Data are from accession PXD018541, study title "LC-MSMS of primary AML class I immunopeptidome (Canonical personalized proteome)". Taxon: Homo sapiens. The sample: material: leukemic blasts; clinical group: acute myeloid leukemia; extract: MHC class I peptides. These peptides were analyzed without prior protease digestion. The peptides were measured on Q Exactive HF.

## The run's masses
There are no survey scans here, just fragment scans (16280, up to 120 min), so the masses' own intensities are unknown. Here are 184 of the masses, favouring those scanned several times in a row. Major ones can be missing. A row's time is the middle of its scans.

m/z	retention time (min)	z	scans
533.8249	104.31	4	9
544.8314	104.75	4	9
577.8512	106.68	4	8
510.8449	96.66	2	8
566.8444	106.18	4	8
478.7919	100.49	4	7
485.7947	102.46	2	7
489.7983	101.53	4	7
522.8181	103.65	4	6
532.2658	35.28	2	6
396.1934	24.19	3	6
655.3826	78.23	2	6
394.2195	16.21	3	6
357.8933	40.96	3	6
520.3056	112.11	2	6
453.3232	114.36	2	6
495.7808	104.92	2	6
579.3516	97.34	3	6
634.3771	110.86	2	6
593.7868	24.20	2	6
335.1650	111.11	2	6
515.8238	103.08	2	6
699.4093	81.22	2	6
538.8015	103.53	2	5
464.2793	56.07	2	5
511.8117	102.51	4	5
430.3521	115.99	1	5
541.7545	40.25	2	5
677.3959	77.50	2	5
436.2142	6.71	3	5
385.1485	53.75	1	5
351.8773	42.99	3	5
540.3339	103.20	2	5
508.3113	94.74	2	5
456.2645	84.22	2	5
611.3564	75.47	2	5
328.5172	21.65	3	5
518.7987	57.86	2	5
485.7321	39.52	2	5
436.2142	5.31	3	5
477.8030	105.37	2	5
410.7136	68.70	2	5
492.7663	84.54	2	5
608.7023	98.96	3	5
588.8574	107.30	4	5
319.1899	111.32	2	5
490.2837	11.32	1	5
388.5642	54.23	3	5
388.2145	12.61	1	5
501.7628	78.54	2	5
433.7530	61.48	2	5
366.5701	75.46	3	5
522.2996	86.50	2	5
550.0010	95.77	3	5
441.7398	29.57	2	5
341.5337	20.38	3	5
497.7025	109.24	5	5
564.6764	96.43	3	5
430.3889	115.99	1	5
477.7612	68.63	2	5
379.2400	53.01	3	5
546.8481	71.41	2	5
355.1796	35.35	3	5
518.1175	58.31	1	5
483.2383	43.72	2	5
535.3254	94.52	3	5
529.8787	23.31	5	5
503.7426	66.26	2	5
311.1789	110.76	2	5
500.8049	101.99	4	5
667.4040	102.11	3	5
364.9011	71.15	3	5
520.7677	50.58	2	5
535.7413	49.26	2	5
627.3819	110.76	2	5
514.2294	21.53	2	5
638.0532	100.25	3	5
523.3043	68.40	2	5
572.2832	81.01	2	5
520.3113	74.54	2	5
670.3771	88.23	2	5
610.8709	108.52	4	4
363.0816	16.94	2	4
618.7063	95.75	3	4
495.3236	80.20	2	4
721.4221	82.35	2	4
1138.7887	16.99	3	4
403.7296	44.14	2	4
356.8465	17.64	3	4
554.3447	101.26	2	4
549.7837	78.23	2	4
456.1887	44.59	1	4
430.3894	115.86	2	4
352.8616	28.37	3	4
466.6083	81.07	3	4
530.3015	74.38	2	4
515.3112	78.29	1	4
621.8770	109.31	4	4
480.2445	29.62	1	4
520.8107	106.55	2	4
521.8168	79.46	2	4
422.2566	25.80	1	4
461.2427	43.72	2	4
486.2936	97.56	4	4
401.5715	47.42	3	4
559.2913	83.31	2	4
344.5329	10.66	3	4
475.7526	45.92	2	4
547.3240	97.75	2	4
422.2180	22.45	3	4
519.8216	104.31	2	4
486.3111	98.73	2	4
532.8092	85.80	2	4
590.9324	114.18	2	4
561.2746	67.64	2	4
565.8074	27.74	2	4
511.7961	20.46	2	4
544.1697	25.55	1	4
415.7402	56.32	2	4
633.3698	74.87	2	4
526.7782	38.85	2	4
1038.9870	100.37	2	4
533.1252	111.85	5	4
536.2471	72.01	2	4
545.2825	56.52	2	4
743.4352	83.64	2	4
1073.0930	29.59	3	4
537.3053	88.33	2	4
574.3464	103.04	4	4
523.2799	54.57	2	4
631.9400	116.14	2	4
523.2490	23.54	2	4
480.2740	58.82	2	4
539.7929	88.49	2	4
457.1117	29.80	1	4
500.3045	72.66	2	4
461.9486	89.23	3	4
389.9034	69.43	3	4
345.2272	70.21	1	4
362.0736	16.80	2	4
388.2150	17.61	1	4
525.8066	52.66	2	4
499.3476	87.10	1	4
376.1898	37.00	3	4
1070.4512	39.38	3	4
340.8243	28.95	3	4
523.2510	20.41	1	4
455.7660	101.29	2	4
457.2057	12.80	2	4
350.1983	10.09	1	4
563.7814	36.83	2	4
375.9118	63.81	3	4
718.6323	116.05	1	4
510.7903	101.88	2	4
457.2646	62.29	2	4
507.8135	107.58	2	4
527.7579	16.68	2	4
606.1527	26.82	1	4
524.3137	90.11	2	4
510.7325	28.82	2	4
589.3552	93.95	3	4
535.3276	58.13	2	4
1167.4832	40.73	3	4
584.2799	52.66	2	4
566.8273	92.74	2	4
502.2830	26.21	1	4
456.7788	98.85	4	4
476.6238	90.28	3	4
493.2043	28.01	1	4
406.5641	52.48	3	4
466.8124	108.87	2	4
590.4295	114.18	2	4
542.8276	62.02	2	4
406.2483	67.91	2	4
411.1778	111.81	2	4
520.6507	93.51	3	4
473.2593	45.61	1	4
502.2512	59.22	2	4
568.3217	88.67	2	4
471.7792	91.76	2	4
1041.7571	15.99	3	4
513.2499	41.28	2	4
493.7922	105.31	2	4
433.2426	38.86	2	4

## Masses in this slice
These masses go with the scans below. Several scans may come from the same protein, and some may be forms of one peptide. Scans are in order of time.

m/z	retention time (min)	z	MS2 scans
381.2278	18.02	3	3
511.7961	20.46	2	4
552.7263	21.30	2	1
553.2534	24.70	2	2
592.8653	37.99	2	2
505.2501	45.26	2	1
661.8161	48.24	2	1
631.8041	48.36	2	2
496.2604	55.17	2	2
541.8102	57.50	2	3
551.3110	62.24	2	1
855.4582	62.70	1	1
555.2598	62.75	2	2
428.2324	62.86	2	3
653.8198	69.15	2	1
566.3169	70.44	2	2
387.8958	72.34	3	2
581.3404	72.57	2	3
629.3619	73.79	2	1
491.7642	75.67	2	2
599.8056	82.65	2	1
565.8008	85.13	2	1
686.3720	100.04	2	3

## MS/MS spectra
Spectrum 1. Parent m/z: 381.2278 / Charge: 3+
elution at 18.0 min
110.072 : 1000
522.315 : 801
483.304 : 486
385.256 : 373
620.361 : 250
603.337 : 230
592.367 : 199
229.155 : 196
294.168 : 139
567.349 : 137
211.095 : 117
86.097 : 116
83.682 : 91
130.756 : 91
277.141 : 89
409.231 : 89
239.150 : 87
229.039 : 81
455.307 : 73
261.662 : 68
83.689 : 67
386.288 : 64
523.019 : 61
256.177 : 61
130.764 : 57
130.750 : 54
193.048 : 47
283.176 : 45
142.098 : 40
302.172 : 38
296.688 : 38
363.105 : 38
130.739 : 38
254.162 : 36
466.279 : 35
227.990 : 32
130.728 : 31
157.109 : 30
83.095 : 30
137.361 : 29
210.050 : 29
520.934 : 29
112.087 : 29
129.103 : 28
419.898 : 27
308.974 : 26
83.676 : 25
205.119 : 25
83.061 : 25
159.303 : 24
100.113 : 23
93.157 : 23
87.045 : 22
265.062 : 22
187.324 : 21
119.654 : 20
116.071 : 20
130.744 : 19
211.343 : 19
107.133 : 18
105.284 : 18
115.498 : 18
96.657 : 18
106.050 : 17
Best candidate: none found

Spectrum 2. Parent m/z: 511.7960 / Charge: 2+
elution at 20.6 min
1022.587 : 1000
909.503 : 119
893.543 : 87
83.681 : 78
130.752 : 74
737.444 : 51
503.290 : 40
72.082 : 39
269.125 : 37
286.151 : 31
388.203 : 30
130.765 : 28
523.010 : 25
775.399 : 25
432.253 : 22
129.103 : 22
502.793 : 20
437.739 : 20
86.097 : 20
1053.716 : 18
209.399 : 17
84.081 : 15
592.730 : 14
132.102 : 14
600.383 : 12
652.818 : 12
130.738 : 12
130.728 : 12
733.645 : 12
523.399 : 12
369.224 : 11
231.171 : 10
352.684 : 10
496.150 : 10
Best candidate: ERHARAAVL (prob. 99%)
Source protein: RNA-binding protein Raly (RALY, Q9UKM9)
Matched peaks: immonium V 72.082, immonium L/I 86.097, y1 132.102, y2 231.171, b2-NH3 269.125, b2 286.151, b6-NH3^2 352.684, y7^2 369.224, b7-NH3^2 388.203, b8-NH3^2 437.739, precursor-H2O^2 502.793, y6 600.383, y7 737.444, b7-NH3 775.399, y8 893.543, precursor 1022.587

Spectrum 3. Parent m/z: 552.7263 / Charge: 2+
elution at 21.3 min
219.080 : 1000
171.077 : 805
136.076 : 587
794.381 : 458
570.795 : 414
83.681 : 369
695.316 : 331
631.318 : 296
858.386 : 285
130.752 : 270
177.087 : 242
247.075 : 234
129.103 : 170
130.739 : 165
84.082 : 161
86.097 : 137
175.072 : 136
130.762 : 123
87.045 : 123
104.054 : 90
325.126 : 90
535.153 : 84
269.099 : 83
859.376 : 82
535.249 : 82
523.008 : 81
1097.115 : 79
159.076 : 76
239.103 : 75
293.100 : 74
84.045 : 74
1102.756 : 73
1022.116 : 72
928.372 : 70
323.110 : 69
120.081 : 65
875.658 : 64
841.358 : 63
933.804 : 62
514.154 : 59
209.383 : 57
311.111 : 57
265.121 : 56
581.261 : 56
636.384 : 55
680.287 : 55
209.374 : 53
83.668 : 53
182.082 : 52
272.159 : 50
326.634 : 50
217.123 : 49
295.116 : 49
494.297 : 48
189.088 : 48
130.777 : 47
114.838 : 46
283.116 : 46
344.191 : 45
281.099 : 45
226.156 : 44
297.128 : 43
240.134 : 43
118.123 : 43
Best candidate: DMYNRM[Oxidation]TSA (prob. 99%)
Source protein: Mitochondrial import inner membrane translocase subunit Tim10 (TIMM10, P62072)
Matched peaks: immonium M 104.054, immonium Y 136.076, y2-H2O 159.076, y2 177.087, a2 219.080, b2 247.075, y5 581.261, y6-CH4SO 631.318, b5 680.287, y6 695.316, y7-CH4SO 794.381, y7-NH3 841.358, y7 858.386, b7 928.372

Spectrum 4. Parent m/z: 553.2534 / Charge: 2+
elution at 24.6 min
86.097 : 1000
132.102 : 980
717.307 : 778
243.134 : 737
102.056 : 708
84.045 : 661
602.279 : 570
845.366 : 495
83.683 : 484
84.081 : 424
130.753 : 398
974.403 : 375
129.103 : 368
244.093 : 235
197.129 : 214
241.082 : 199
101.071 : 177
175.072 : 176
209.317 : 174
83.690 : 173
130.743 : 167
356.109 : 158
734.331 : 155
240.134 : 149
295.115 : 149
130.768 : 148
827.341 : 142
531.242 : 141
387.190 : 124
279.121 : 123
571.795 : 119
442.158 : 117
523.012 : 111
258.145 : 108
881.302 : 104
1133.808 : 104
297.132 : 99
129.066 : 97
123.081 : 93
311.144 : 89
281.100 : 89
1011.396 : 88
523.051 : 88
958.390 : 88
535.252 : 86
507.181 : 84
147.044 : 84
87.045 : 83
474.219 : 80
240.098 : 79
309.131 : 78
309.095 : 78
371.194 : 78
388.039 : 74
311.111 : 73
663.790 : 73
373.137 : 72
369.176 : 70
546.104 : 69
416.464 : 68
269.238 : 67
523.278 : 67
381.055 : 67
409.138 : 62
Best candidate: KEESGADQEL (prob. 99%)
Source protein: NFX1-type zinc finger-containing protein 1 (ZNFX1, Q9P2E3)
Matched peaks: immonium E-H2O 84.045, immonium K-NH3 84.081, immonium L/I 86.097, immonium Q 101.071, immonium E 102.056, int. GA 129.066, y1 132.102, b2-H2O 240.134, y2-H2O 243.134, int. DQ 244.093, b2 258.145, b3-H2O 369.176, y3-H2O 371.194, int. DQE 373.137, b3 387.190, b4 474.219, b5 531.242, b6 602.279, b7 717.307, b8 845.366, b9 974.403

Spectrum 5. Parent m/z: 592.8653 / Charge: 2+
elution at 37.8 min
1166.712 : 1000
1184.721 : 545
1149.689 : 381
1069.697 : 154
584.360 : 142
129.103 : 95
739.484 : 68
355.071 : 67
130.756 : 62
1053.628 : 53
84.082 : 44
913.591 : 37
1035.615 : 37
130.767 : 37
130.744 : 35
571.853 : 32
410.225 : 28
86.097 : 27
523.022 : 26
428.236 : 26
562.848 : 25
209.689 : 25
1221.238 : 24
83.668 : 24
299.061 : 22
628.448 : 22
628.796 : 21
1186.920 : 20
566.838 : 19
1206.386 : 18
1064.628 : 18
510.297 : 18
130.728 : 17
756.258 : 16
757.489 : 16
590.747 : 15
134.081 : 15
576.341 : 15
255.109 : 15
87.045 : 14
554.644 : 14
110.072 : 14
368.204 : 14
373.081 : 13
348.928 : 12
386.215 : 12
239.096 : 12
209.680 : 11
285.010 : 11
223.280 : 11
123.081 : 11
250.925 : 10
Best candidate: DRRERVLKL (prob. 98%)
Source protein: ELL-associated factor 2 (EAF2, Q96CJ1)
Matched peaks: immonium K-NH3 84.082, immonium L/I 86.097, b2-NH3 255.109, b3-H2O 410.225, b3 428.236, y5 628.448, y6-H2O 739.484, y6 757.489, y7 913.591, b8-H2O 1035.615, b8 1053.628, y8 1069.697, precursor 1184.721

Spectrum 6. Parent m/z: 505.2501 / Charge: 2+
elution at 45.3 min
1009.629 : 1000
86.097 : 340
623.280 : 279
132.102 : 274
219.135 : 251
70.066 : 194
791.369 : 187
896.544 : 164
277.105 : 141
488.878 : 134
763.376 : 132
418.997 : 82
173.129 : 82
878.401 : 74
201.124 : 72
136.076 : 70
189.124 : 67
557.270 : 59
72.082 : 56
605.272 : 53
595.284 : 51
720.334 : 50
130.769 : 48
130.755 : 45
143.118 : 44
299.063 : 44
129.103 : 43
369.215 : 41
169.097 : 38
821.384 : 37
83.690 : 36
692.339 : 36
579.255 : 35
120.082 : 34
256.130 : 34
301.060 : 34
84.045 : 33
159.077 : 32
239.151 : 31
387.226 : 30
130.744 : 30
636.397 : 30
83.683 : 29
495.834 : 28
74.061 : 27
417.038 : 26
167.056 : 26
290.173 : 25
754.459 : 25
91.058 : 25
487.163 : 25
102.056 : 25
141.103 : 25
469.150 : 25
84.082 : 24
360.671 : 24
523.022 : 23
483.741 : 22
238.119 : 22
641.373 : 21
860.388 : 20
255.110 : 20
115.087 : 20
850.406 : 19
Best candidate: DRYSTPASL (prob. 99%)
Source protein: Structure-specific endonuclease subunit MUS81 (MUS81, Q96NY9)
Matched peaks: immonium P 70.066, immonium T 74.061, immonium L/I 86.097, y1 132.102, immonium Y 136.076, y2-H2O 201.124, y2 219.135, int. PAS-H2O 238.119, b2-NH3 255.110, int. PAS 256.130, y3 290.173, b6^2 360.671, y4-H2O 369.215, y4 387.226, a5 595.284, b5-H2O 605.272, b5 623.280, a6 692.339, b6 720.334, a7 763.376, b7 791.369, a8 850.406, b8-H2O 860.388, b8 878.401

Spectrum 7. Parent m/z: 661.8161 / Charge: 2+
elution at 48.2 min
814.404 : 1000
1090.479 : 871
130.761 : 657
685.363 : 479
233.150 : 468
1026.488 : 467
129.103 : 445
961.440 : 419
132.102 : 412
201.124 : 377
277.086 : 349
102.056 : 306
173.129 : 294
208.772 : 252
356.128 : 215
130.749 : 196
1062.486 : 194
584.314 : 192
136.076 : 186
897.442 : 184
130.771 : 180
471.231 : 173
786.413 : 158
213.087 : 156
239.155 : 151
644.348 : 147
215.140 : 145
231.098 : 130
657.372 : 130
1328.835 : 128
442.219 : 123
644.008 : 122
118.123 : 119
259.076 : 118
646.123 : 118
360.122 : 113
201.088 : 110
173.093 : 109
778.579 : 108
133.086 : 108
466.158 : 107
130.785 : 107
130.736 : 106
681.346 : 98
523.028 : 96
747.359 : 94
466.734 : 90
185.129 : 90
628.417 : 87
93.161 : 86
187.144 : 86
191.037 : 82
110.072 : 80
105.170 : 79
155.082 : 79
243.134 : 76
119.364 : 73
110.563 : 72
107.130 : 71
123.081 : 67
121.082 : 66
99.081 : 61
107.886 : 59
Best candidate: AENRLTEM[Oxidation]ETL (prob. 99%)
Source protein: Myosin-9 (MYH9, P35579)
Matched peaks: immonium E 102.056, y1 132.102, a2 173.093, b2 201.088, y2-H2O 215.140, y2 233.150, b4 471.231, b5 584.314, a6 657.372, b6 685.363, a7 786.413, b7 814.404, b8-CH4SO 897.442, b8 961.440, b9-CH4SO 1026.488, a9 1062.486, b9 1090.479

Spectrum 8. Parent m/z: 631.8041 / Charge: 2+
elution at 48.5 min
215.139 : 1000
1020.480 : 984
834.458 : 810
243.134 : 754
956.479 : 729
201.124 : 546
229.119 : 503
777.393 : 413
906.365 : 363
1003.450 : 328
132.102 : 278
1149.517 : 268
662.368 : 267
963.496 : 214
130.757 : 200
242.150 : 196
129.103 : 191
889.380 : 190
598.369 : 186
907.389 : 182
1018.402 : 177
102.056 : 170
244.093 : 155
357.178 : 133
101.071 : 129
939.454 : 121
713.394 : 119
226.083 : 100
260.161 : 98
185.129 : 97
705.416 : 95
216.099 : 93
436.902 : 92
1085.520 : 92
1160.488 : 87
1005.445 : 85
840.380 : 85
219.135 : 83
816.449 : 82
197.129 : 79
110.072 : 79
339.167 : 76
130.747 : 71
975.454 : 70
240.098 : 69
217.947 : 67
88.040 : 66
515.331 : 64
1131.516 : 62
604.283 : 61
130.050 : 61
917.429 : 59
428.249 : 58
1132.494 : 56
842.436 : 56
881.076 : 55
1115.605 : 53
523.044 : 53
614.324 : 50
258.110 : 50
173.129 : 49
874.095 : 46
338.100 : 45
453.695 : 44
Best candidate: IENEDM[Oxidation]RVQL (prob. 99%)
Source protein: Protein diaphanous homolog 1 (DIAPH1, O60610)
Matched peaks: immonium D 88.040, immonium Q 101.071, immonium E 102.056, y1 132.102, a2 215.139, y2-H2O 242.150, b2 243.134, y2 260.161, b3-H2O 339.167, b3 357.178, y4 515.331, y5-CH4SO 598.369, y5 662.368, y6-CH4SO 713.394, y6 777.393, y7-CH4SO 842.436, b8-CH4SO 939.454, y8-CH4SO 956.479, a8 975.454, b8 1003.450, y8 1020.480, y9-CH4SO 1085.520, b9 1131.516, y9-NH3 1132.494, y9 1149.517

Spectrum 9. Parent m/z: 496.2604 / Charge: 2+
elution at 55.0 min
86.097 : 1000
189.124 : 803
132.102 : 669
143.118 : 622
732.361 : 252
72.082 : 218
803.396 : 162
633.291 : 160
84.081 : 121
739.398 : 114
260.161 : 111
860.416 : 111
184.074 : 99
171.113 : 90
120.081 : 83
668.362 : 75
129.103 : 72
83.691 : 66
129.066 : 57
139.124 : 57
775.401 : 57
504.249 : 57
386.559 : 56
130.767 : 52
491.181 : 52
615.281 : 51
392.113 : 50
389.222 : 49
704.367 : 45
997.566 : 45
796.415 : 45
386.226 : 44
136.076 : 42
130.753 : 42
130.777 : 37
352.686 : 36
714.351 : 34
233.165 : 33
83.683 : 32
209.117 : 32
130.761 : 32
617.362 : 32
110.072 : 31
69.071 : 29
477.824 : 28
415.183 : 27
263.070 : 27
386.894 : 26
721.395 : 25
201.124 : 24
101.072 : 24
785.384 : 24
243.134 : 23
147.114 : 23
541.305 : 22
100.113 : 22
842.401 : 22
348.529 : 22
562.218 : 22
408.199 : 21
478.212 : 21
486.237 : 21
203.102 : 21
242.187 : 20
Best candidate: KLM[Oxidation]DEVAGI (prob. 99%)
Source protein: Cytosolic acyl coenzyme A thioester hydrolase (ACOT7, O00154)
Matched peaks: immonium V 72.082, immonium K-NH3 84.081, immonium L/I 86.097, int. AG-CO 101.072, int. AG 129.066, y1 132.102, y2-H2O 171.113, y2 189.124, b2 242.187, y3 260.161, int. M[Oxidation]D 263.070, b3 389.222, int. M[Oxidation]DE 392.113, int. DEVA 415.183, b4-H2O 486.237, int. M[Oxidation]DEV 491.181, b4 504.249, b5-H2O 615.281, b5 633.291, b6-CH4SO 668.362, a6 704.367, b6-H2O 714.351, b6 732.361, b7-CH4SO 739.398, a7 775.401, b7-H2O 785.384, b8-CH4SO 796.415, b7 803.396, b8-H2O 842.401, b8 860.416

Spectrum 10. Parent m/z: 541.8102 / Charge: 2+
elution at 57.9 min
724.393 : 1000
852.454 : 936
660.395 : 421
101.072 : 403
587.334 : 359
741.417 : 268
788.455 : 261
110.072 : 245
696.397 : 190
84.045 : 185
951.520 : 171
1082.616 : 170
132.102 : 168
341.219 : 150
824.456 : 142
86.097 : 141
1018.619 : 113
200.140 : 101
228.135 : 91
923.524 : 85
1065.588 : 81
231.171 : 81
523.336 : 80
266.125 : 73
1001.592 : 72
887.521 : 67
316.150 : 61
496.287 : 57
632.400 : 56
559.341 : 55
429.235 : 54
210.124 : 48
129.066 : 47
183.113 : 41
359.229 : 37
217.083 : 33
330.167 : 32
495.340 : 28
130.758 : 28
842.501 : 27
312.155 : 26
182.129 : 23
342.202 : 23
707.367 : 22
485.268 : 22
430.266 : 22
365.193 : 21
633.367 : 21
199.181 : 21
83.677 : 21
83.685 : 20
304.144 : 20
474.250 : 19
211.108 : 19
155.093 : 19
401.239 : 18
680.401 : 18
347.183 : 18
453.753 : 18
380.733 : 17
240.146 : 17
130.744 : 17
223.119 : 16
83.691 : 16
Best candidate: M[Oxidation]RLGLHQVL (prob. 99%)
Source protein: Protein diaphanous homolog 1 (DIAPH1, O60610)
Matched peaks: immonium Q-NH3 84.045, immonium L/I 86.097, immonium Q 101.072, immonium H 110.072, y1 132.102, int. QV-CO 200.140, int. QV 228.135, y2 231.171, b2-CH4SO 240.146, int. HQ 266.125, b2 304.144, y3-H2O 341.219, y3-NH3 342.202, y3 359.229, int. HQV 365.193, b4 474.250, y4 496.287, b5-CH4SO 523.336, a5 559.341, b5 587.334, b6-CH4SO 660.395, a6 696.397, b6-NH3 707.367, b6 724.393, b7-CH4SO 788.455, a7 824.456, b7 852.454, b8-CH4SO 887.521, a8 923.524, b8 951.520, precursor 1082.616

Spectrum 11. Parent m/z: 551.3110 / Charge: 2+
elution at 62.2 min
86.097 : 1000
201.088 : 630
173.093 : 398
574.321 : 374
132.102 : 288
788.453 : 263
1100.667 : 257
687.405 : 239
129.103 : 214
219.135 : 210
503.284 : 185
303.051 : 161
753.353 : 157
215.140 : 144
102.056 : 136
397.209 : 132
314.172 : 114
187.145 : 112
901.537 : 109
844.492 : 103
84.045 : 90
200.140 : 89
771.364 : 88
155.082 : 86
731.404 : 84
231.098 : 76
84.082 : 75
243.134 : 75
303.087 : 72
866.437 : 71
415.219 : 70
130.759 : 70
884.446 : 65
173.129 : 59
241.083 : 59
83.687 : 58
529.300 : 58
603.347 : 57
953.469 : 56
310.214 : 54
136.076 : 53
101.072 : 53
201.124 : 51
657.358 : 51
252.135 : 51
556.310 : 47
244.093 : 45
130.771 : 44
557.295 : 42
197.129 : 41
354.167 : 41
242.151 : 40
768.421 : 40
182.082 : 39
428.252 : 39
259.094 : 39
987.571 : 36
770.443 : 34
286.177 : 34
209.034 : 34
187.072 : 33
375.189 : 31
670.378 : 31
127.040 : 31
Best candidate: AELTIAKDQL (prob. 99%)
Source protein: Centriolin (CNTRL, Q7Z7A1)
Matched peaks: immonium E-H2O 84.045, immonium K-NH3 84.082, immonium L/I 86.097, immonium Q 101.072, immonium E 102.056, y1 132.102, a2 173.093, int. LT-CO 187.145, int. LT-H2O 197.129, int. AK 200.140, b2 201.088, int. LT 215.140, y2-H2O 242.151, y2-NH3 243.134, int. DQ 244.093, a3 286.177, b3 314.172, y3 375.189, b4-H2O 397.209, b4 415.219, int. IAKD 428.252, y4 503.284, y5-H2O 556.310, y5-NH3 557.295, y5 574.321, y6-NH3 670.378, y6 687.405, y7-H2O 770.443, y7 788.453, y8 901.537

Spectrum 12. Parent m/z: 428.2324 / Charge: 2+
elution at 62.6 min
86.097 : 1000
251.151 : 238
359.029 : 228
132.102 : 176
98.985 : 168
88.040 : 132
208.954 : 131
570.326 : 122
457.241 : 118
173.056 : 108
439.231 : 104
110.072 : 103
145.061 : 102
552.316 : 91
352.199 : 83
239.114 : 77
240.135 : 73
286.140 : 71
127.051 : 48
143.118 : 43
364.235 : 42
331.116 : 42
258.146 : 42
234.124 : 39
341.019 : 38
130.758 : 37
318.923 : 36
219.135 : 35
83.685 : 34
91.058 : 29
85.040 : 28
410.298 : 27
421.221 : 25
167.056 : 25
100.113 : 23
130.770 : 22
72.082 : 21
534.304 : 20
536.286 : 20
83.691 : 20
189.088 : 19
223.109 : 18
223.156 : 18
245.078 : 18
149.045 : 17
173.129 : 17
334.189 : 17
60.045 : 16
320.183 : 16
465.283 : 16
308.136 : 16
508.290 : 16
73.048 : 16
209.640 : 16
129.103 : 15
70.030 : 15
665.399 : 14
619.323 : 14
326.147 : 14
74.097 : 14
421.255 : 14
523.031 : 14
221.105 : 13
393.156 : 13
Best candidate: DGLIHTSL (prob. 99%)
Source protein: Phosphatidylinositol-3,5-bisphosphate 3-phosphatase MTMR14 (MTMR14, Q8NCE2)
Matched peaks: immonium S 60.045, immonium L/I 86.097, a1 88.040, immonium H 110.072, y1 132.102, a2 145.061, b2 173.056, int. TS 189.088, y2 219.135, int. HT-H2O 221.105, int. IH-CO 223.156, int. HT 239.114, int. IH 251.151, a3 258.146, b3 286.140, int. HTS-H2O 308.136, y3 320.183, int. HTS 326.147, int. IHT-H2O 334.189, int. IHT 352.199, int. LIH 364.235, int. GLIH 421.255, y4-H2O 439.231, y4 457.241, int. LIHT 465.283, a5 508.290, b5 536.286, y5-H2O 552.316, y5 570.326, b6-H2O 619.323, y6-H2O 665.399

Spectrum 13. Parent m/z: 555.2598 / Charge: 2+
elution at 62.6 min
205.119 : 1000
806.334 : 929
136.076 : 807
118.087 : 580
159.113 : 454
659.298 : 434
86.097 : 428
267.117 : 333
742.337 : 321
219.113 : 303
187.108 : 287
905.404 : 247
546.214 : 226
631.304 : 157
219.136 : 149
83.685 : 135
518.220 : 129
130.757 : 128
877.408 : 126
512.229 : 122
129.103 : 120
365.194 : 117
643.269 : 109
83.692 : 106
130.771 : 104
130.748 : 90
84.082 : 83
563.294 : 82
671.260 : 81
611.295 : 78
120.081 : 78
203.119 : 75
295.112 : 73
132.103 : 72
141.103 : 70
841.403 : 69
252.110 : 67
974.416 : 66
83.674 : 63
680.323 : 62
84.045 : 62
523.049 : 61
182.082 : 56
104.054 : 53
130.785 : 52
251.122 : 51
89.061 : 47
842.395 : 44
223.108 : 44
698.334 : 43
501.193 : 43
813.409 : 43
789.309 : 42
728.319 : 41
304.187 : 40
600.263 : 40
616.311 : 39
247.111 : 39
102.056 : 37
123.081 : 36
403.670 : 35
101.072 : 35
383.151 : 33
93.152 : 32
Best candidate: YMNHIM[Oxidation]VSV (prob. 99%)
Source protein: Transcription factor ETV6 (ETV6, P41212)
Matched peaks: immonium L/I 86.097, immonium M 104.054, y1 118.087, immonium Y 136.076, y2-H2O 187.108, y2 205.119, int. M[Oxidation]V 247.111, int. NH 252.110, a2 267.117, b2 295.112, y3 304.187, int. NHI 365.194, int. MNH 383.151, b6^2 403.670, int. NHIM[Oxidation] 512.229, a4 518.220, b4 546.214, a5 631.304, b5 659.298, b6-CH4SO 742.337, b6-NH3 789.309, b6 806.334, b7-CH4SO 841.403, a7 877.408, b7 905.404, b8-H2O 974.416

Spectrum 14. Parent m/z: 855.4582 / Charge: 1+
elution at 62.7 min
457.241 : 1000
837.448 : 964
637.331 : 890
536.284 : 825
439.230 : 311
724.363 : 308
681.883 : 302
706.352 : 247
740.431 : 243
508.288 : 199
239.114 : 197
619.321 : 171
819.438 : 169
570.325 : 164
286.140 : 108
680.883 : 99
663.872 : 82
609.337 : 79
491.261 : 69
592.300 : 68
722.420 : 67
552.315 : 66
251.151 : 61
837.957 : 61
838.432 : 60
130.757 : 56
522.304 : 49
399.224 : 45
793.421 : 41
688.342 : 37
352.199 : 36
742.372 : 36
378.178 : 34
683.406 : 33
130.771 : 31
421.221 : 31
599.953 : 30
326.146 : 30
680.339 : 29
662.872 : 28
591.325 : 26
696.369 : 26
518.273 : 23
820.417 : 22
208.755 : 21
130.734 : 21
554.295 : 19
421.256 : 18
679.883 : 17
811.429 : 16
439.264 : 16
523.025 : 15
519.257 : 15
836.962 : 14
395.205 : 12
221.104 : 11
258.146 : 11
The same neutral mass as scan 12, at another charge and at about the same time. The peaks in common include that scan's b3, b5, y4 and y5.
Best candidate: DGLIHTSL (prob. 99%)
Source protein: Phosphatidylinositol-3,5-bisphosphate 3-phosphatase MTMR14 (MTMR14, Q8NCE2)
Matched peaks: int. HT-H2O 221.104, int. HT 239.114, int. IH 251.151, a3 258.146, b3 286.140, int. HTS 326.146, int. IHT 352.199, b4 399.224, int. GLIH 421.256, y4-H2O 439.230, y4 457.241, a5 508.288, b5-H2O 518.273, b5 536.284, y5-H2O 552.315, y5 570.325, a6 609.337, b6-H2O 619.321, b6 637.331, y6 683.406, a7 696.369, b7-H2O 706.352, y7-H2O 722.420, b7 724.363, y7 740.431, precursor-H2O 837.448, precursor-NH3 838.432

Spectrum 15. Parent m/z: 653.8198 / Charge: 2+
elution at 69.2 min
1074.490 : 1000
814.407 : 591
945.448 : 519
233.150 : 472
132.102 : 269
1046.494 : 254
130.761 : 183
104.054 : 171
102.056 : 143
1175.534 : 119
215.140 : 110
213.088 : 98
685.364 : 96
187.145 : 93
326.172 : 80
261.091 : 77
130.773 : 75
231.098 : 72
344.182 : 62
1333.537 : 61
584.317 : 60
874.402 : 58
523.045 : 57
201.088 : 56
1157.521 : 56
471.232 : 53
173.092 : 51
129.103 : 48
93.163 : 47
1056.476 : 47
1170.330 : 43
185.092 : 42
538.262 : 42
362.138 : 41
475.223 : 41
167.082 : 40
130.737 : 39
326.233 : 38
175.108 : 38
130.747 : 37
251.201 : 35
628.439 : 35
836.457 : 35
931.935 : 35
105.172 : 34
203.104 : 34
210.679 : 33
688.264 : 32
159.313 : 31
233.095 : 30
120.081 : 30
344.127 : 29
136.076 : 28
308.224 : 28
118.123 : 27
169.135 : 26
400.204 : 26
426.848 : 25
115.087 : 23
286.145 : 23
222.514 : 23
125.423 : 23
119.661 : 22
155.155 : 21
Compared with scan 7, this peptide measures about 15.99 Da lighter. Shared peaks include that scan's b2, b4, b5, b6, b7, y1 and y2. Moved by the same mass: that scan's b8 to 945.448, b9 to 1074.490.
Best candidate: AENRLTEMETL (prob. 99%)
Source protein: Myosin-9 (MYH9, P35579)
Matched peaks: immonium E 102.056, immonium M 104.054, y1 132.102, a2 173.092, b2 201.088, int. TE-CO 203.104, int. TE-H2O 213.088, y2-H2O 215.140, int. TE 231.098, int. EM-CO 233.095, y2 233.150, int. EM 261.091, int. TEM-H2O 344.127, y3-H2O 344.182, int. TEM 362.138, b4 471.232, y4-H2O 475.223, b5 584.317, b6 685.364, b7 814.407, b8 945.448, a9 1046.494, b9-H2O 1056.476, b9 1074.490, b10-H2O 1157.521, b10 1175.534

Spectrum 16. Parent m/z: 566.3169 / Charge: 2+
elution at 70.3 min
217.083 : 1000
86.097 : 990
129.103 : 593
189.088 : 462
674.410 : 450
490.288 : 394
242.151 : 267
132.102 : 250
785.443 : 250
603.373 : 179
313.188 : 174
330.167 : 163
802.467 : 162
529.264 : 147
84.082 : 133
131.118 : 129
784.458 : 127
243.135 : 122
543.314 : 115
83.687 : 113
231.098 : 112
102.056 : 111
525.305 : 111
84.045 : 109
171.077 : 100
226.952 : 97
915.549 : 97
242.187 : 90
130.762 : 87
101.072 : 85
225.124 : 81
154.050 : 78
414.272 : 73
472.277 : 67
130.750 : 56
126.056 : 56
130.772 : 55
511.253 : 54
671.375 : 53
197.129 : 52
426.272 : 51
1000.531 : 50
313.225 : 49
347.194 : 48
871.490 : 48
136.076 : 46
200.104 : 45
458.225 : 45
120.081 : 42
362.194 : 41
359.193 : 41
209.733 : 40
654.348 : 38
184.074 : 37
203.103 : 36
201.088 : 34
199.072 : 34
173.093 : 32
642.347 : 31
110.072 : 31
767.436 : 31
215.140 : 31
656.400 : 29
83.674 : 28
Best candidate: SELQAIKTEL (prob. 99%)
Source protein: RNA-binding protein Raly (RALY, Q9UKM9)
Matched peaks: immonium E-H2O 84.045, immonium K-NH3 84.082, immonium L/I 86.097, immonium Q 101.072, immonium E 102.056, y1 132.102, a2 189.088, b2-H2O 199.072, int. QA 200.104, int. TE-CO 203.103, b2 217.083, int. TE 231.098, int. LQ 242.151, int. IK 242.187, y2-H2O 243.135, int. LQA 313.188, int. AIK 313.225, b3 330.167, int. KTE 359.193, y3 362.194, int. AIKT 414.272, int. LQAI 426.272, b4 458.225, y4-H2O 472.277, y4 490.288, b5-H2O 511.253, b5 529.264, y5 603.373, b6 642.347, y6-H2O 656.400, y6 674.410, y7-H2O 784.458, y7-NH3 785.443, y7 802.467, b8 871.490, y8 915.549, b9 1000.531

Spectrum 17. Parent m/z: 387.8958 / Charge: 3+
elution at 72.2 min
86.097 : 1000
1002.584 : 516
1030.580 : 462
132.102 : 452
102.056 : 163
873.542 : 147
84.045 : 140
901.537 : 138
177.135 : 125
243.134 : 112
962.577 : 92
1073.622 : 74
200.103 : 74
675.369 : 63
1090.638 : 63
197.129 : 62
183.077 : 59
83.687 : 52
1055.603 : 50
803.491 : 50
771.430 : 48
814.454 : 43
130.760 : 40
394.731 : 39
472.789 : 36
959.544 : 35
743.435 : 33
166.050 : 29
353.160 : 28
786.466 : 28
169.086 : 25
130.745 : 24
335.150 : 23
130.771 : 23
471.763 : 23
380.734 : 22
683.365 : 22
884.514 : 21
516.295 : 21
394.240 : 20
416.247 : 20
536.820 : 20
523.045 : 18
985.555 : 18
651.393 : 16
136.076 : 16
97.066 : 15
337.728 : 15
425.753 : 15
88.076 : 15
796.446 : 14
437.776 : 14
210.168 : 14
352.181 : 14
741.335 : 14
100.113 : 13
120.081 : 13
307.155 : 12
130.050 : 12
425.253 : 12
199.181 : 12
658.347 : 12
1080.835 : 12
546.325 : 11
Best candidate: AQYRRLLEL (prob. 99%)
Source protein: Docking protein 3 (DOK3, Q7L591)
Matched peaks: immonium E-H2O 84.045, immonium L/I 86.097, immonium E 102.056, y1 132.102, immonium Y 136.076, b2-NH3 183.077, b2 200.103, y2-H2O 243.134, b6^2 394.731, y7-H2O^2 472.789, y8-H2O^2 536.820, b5-NH3 658.347, b5 675.369, b6-NH3 771.430, a7 873.542, b7-NH3 884.514, b7 901.537, y7 962.577, a8 1002.584, b8 1030.580, y8 1090.638

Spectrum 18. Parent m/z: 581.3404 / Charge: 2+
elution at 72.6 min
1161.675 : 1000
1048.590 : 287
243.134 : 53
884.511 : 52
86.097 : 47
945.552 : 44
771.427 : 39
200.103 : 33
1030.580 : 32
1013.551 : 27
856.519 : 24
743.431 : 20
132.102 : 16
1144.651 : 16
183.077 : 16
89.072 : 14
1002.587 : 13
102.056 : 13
Same neutral mass as scan 17, at another charge and at about the same time. The peaks in common include that scan's b2, b8 and y1.
Best candidate: AQYRRLLEL (prob. 90%)
Source protein: Docking protein 3 (DOK3, Q7L591)
Matched peaks: immonium L/I 86.097, immonium E 102.056, y1 132.102, b2-NH3 183.077, b2 200.103, y2-H2O 243.134, b6-NH3 771.427, b7-NH3 884.511, y7-NH3 945.552, a8 1002.587, b8-NH3 1013.551, b8 1030.580, precursor 1161.675

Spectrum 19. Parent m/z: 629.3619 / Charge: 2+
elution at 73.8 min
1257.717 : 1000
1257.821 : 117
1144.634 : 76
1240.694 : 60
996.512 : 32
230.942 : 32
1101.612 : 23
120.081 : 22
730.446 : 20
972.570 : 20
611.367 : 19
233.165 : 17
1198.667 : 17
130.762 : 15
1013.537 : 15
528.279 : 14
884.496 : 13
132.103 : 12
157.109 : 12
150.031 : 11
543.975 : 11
Best candidate: RELETVRELL (prob. 90%)
Source protein: Talin-1 (TLN1, Q9Y490)
Matched peaks: y1 132.103, b4 528.279, y6 730.446, b7 884.496, y8 972.570, b8-NH3 996.512, b8 1013.537, y9 1101.612, precursor 1257.717

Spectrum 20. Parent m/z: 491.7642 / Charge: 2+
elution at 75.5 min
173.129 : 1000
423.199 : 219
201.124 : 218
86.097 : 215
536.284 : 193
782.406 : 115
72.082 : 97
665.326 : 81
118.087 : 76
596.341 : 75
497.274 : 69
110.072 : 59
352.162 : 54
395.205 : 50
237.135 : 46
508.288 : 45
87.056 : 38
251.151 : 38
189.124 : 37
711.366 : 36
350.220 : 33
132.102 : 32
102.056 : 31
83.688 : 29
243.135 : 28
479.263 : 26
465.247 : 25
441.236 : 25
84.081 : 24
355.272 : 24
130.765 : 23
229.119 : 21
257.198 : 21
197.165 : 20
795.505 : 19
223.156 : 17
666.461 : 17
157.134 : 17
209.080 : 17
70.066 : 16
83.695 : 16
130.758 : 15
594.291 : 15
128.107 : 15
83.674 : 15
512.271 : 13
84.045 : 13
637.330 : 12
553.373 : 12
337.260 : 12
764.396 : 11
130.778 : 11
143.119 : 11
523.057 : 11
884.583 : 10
Best candidate: SLADVHIEV (prob. 95%)
Source protein: TATA-binding protein-associated factor 172 (BTAF1, O14981)
Matched peaks: immonium V 72.082, immonium E-H2O 84.045, immonium L/I 86.097, immonium E 102.056, immonium H 110.072, y1 118.087, a2 173.129, b2 201.124, int. HI-CO 223.156, y2-H2O 229.119, int. VH 237.135, int. IE 243.135, int. HI 251.151, int. VHI 350.220, int. DVH 352.162, int. ADVH 423.199, int. DVHI 465.247, y4-H2O 479.263, y4 497.274, y5 596.341, y6 711.366, y7-H2O 764.396, y7 782.406
Looks chimeric with: KILPTLEAV (2+, m/z 492.31): y2 189.124, b3 355.272, b5 553.373, b6 666.461, b7 795.505

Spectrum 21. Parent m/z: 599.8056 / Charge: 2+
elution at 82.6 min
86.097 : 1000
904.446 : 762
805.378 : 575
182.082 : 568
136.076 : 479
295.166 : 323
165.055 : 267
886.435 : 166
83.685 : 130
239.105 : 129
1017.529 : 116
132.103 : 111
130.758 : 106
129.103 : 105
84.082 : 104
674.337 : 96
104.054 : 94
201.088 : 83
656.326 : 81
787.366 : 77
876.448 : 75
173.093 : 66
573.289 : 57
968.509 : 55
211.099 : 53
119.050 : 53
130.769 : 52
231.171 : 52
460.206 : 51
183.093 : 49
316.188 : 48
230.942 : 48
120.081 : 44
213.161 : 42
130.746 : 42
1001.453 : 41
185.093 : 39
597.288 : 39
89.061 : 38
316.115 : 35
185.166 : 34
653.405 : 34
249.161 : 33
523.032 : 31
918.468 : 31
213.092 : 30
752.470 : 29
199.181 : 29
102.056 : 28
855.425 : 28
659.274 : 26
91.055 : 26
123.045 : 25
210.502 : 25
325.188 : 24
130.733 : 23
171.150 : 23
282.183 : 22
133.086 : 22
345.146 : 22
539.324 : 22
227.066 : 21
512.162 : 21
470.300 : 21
Best candidate: KTDDLTMVLY (prob. 99%)
Source protein: Intermembrane lipid transfer protein VPS13A (VPS13A, Q96RL7)
Matched peaks: immonium K-NH3 84.082, immonium L/I 86.097, immonium M 104.054, immonium Y 136.076, y1 182.082, int. VL-CO 185.166, int. VL 213.161, y2 295.166, b4 460.206, b5 573.289, b6-H2O 656.326, b6 674.337, b7-H2O 787.366, b7 805.378, a8 876.448, b8-H2O 886.435, b8 904.446, b9 1017.529

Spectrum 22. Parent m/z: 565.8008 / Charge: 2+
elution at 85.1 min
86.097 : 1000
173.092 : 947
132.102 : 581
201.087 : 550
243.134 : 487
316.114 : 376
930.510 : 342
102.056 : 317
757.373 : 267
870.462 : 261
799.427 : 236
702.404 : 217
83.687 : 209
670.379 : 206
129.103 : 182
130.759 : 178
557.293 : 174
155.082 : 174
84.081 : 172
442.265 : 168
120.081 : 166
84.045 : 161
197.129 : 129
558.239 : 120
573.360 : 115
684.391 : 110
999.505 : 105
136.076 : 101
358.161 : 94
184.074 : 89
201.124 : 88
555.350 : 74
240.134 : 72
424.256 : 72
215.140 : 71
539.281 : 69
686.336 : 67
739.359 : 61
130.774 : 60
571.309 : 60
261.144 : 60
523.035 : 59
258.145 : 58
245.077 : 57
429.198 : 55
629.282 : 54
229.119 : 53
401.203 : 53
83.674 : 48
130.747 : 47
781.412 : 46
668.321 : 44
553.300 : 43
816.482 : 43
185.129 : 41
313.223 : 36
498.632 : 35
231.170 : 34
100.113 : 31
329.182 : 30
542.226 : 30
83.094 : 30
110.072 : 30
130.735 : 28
Best candidate: AEDLEKALEL (prob. 99%)
Source protein: Nucleolin (NCL, P19338)
Matched peaks: immonium E-H2O 84.045, immonium K-NH3 84.081, immonium L/I 86.097, immonium E 102.056, y1 132.102, a2 173.092, int. AL 185.129, b2 201.087, int. DL-CO 201.124, int. DL 229.119, int. EK-H2O 240.134, y2-H2O 243.134, int. ED 245.077, int. EK 258.145, y2 261.144, int. KAL 313.223, b3 316.114, int. EKA 329.182, int. EDL 358.161, a4 401.203, b4 429.198, int. LEKA 442.265, y5-H2O 555.350, precursor-NH3^2 557.293, b5 558.239, y5 573.360, b6-H2O 668.321, y6-H2O 684.391, b6 686.336, y6 702.404, b7-H2O 739.359, b7 757.373, b8 870.462, y8 930.510, b9 999.505

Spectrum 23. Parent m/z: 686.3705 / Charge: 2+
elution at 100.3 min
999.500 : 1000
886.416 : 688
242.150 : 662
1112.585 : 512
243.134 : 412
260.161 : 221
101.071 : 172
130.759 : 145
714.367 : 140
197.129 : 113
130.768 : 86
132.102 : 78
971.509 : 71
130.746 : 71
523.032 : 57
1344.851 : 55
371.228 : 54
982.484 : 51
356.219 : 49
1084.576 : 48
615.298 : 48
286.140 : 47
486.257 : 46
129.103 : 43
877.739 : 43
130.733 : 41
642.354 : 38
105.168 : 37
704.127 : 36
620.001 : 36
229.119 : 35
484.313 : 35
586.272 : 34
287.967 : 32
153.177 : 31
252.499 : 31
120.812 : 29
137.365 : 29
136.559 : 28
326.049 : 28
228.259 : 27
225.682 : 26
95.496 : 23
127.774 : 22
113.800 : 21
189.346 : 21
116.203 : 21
Best candidate: KEIDEVGDLLQL (prob. 99%)
Source protein: Serine palmitoyltransferase 2 (SPTLC2, O15270)
Matched peaks: immonium Q 101.071, y1 132.102, int. ID 229.119, y2-H2O 242.150, y2-NH3 243.134, y2 260.161, int. EVG 286.140, y3-NH3 356.219, b3 371.228, b4 486.257, b5 615.298, b6 714.367, b8 886.416, a9 971.509, b9 999.500, b10 1112.585

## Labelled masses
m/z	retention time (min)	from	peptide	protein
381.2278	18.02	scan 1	no label	-
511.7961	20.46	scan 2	ERHARAAVL	RALY
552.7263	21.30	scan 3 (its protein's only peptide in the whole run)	DMYNRM[Oxidation]TSA	TIMM10 (rests on one peptide)
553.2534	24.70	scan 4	KEESGADQEL	ZNFX1
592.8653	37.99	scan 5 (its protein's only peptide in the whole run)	DRRERVLKL	EAF2 (rests on one peptide)
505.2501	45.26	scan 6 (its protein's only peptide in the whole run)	DRYSTPASL	MUS81 (rests on one peptide)
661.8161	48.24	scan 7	AENRLTEM[Oxidation]ETL	MYH9
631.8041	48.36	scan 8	IENEDM[Oxidation]RVQL	DIAPH1
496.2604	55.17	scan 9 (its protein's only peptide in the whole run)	KLM[Oxidation]DEVAGI	ACOT7 (rests on one peptide)
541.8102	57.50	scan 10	M[Oxidation]RLGLHQVL	DIAPH1
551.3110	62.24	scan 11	AELTIAKDQL	CNTRL
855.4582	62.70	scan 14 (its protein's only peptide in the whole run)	DGLIHTSL	MTMR14 (rests on one peptide)
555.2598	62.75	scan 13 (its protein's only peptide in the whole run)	YMNHIM[Oxidation]VSV	ETV6 (rests on one peptide)
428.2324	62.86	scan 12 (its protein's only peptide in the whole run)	DGLIHTSL	MTMR14 (rests on one peptide)
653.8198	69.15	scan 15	AENRLTEMETL	MYH9
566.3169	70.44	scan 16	SELQAIKTEL	RALY
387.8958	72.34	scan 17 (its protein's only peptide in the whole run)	AQYRRLLEL	DOK3 (rests on one peptide)
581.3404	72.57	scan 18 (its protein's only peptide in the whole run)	AQYRRLLEL	DOK3 (rests on one peptide)
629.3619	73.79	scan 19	RELETVRELL	TLN1
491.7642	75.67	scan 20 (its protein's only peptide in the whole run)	SLADVHIEV	BTAF1 (rests on one peptide)
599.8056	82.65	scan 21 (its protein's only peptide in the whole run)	KTDDLTMVLY	VPS13A (rests on one peptide)
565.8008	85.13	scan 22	AEDLEKALEL	NCL
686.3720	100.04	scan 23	KEIDEVGDLLQL	SPTLC2

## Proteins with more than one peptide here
- Scans 2 and 16: 2 peptides of RNA-binding protein Raly (RALY, Q9UKM9). These scans cover residues 65-73 and 185-194 of its 306 residues.
- Scans 8 and 10: 2 peptides of Protein diaphanous homolog 1 (DIAPH1, O60610). These scans cover residues 339-347 and 353-362 of its 1272 residues.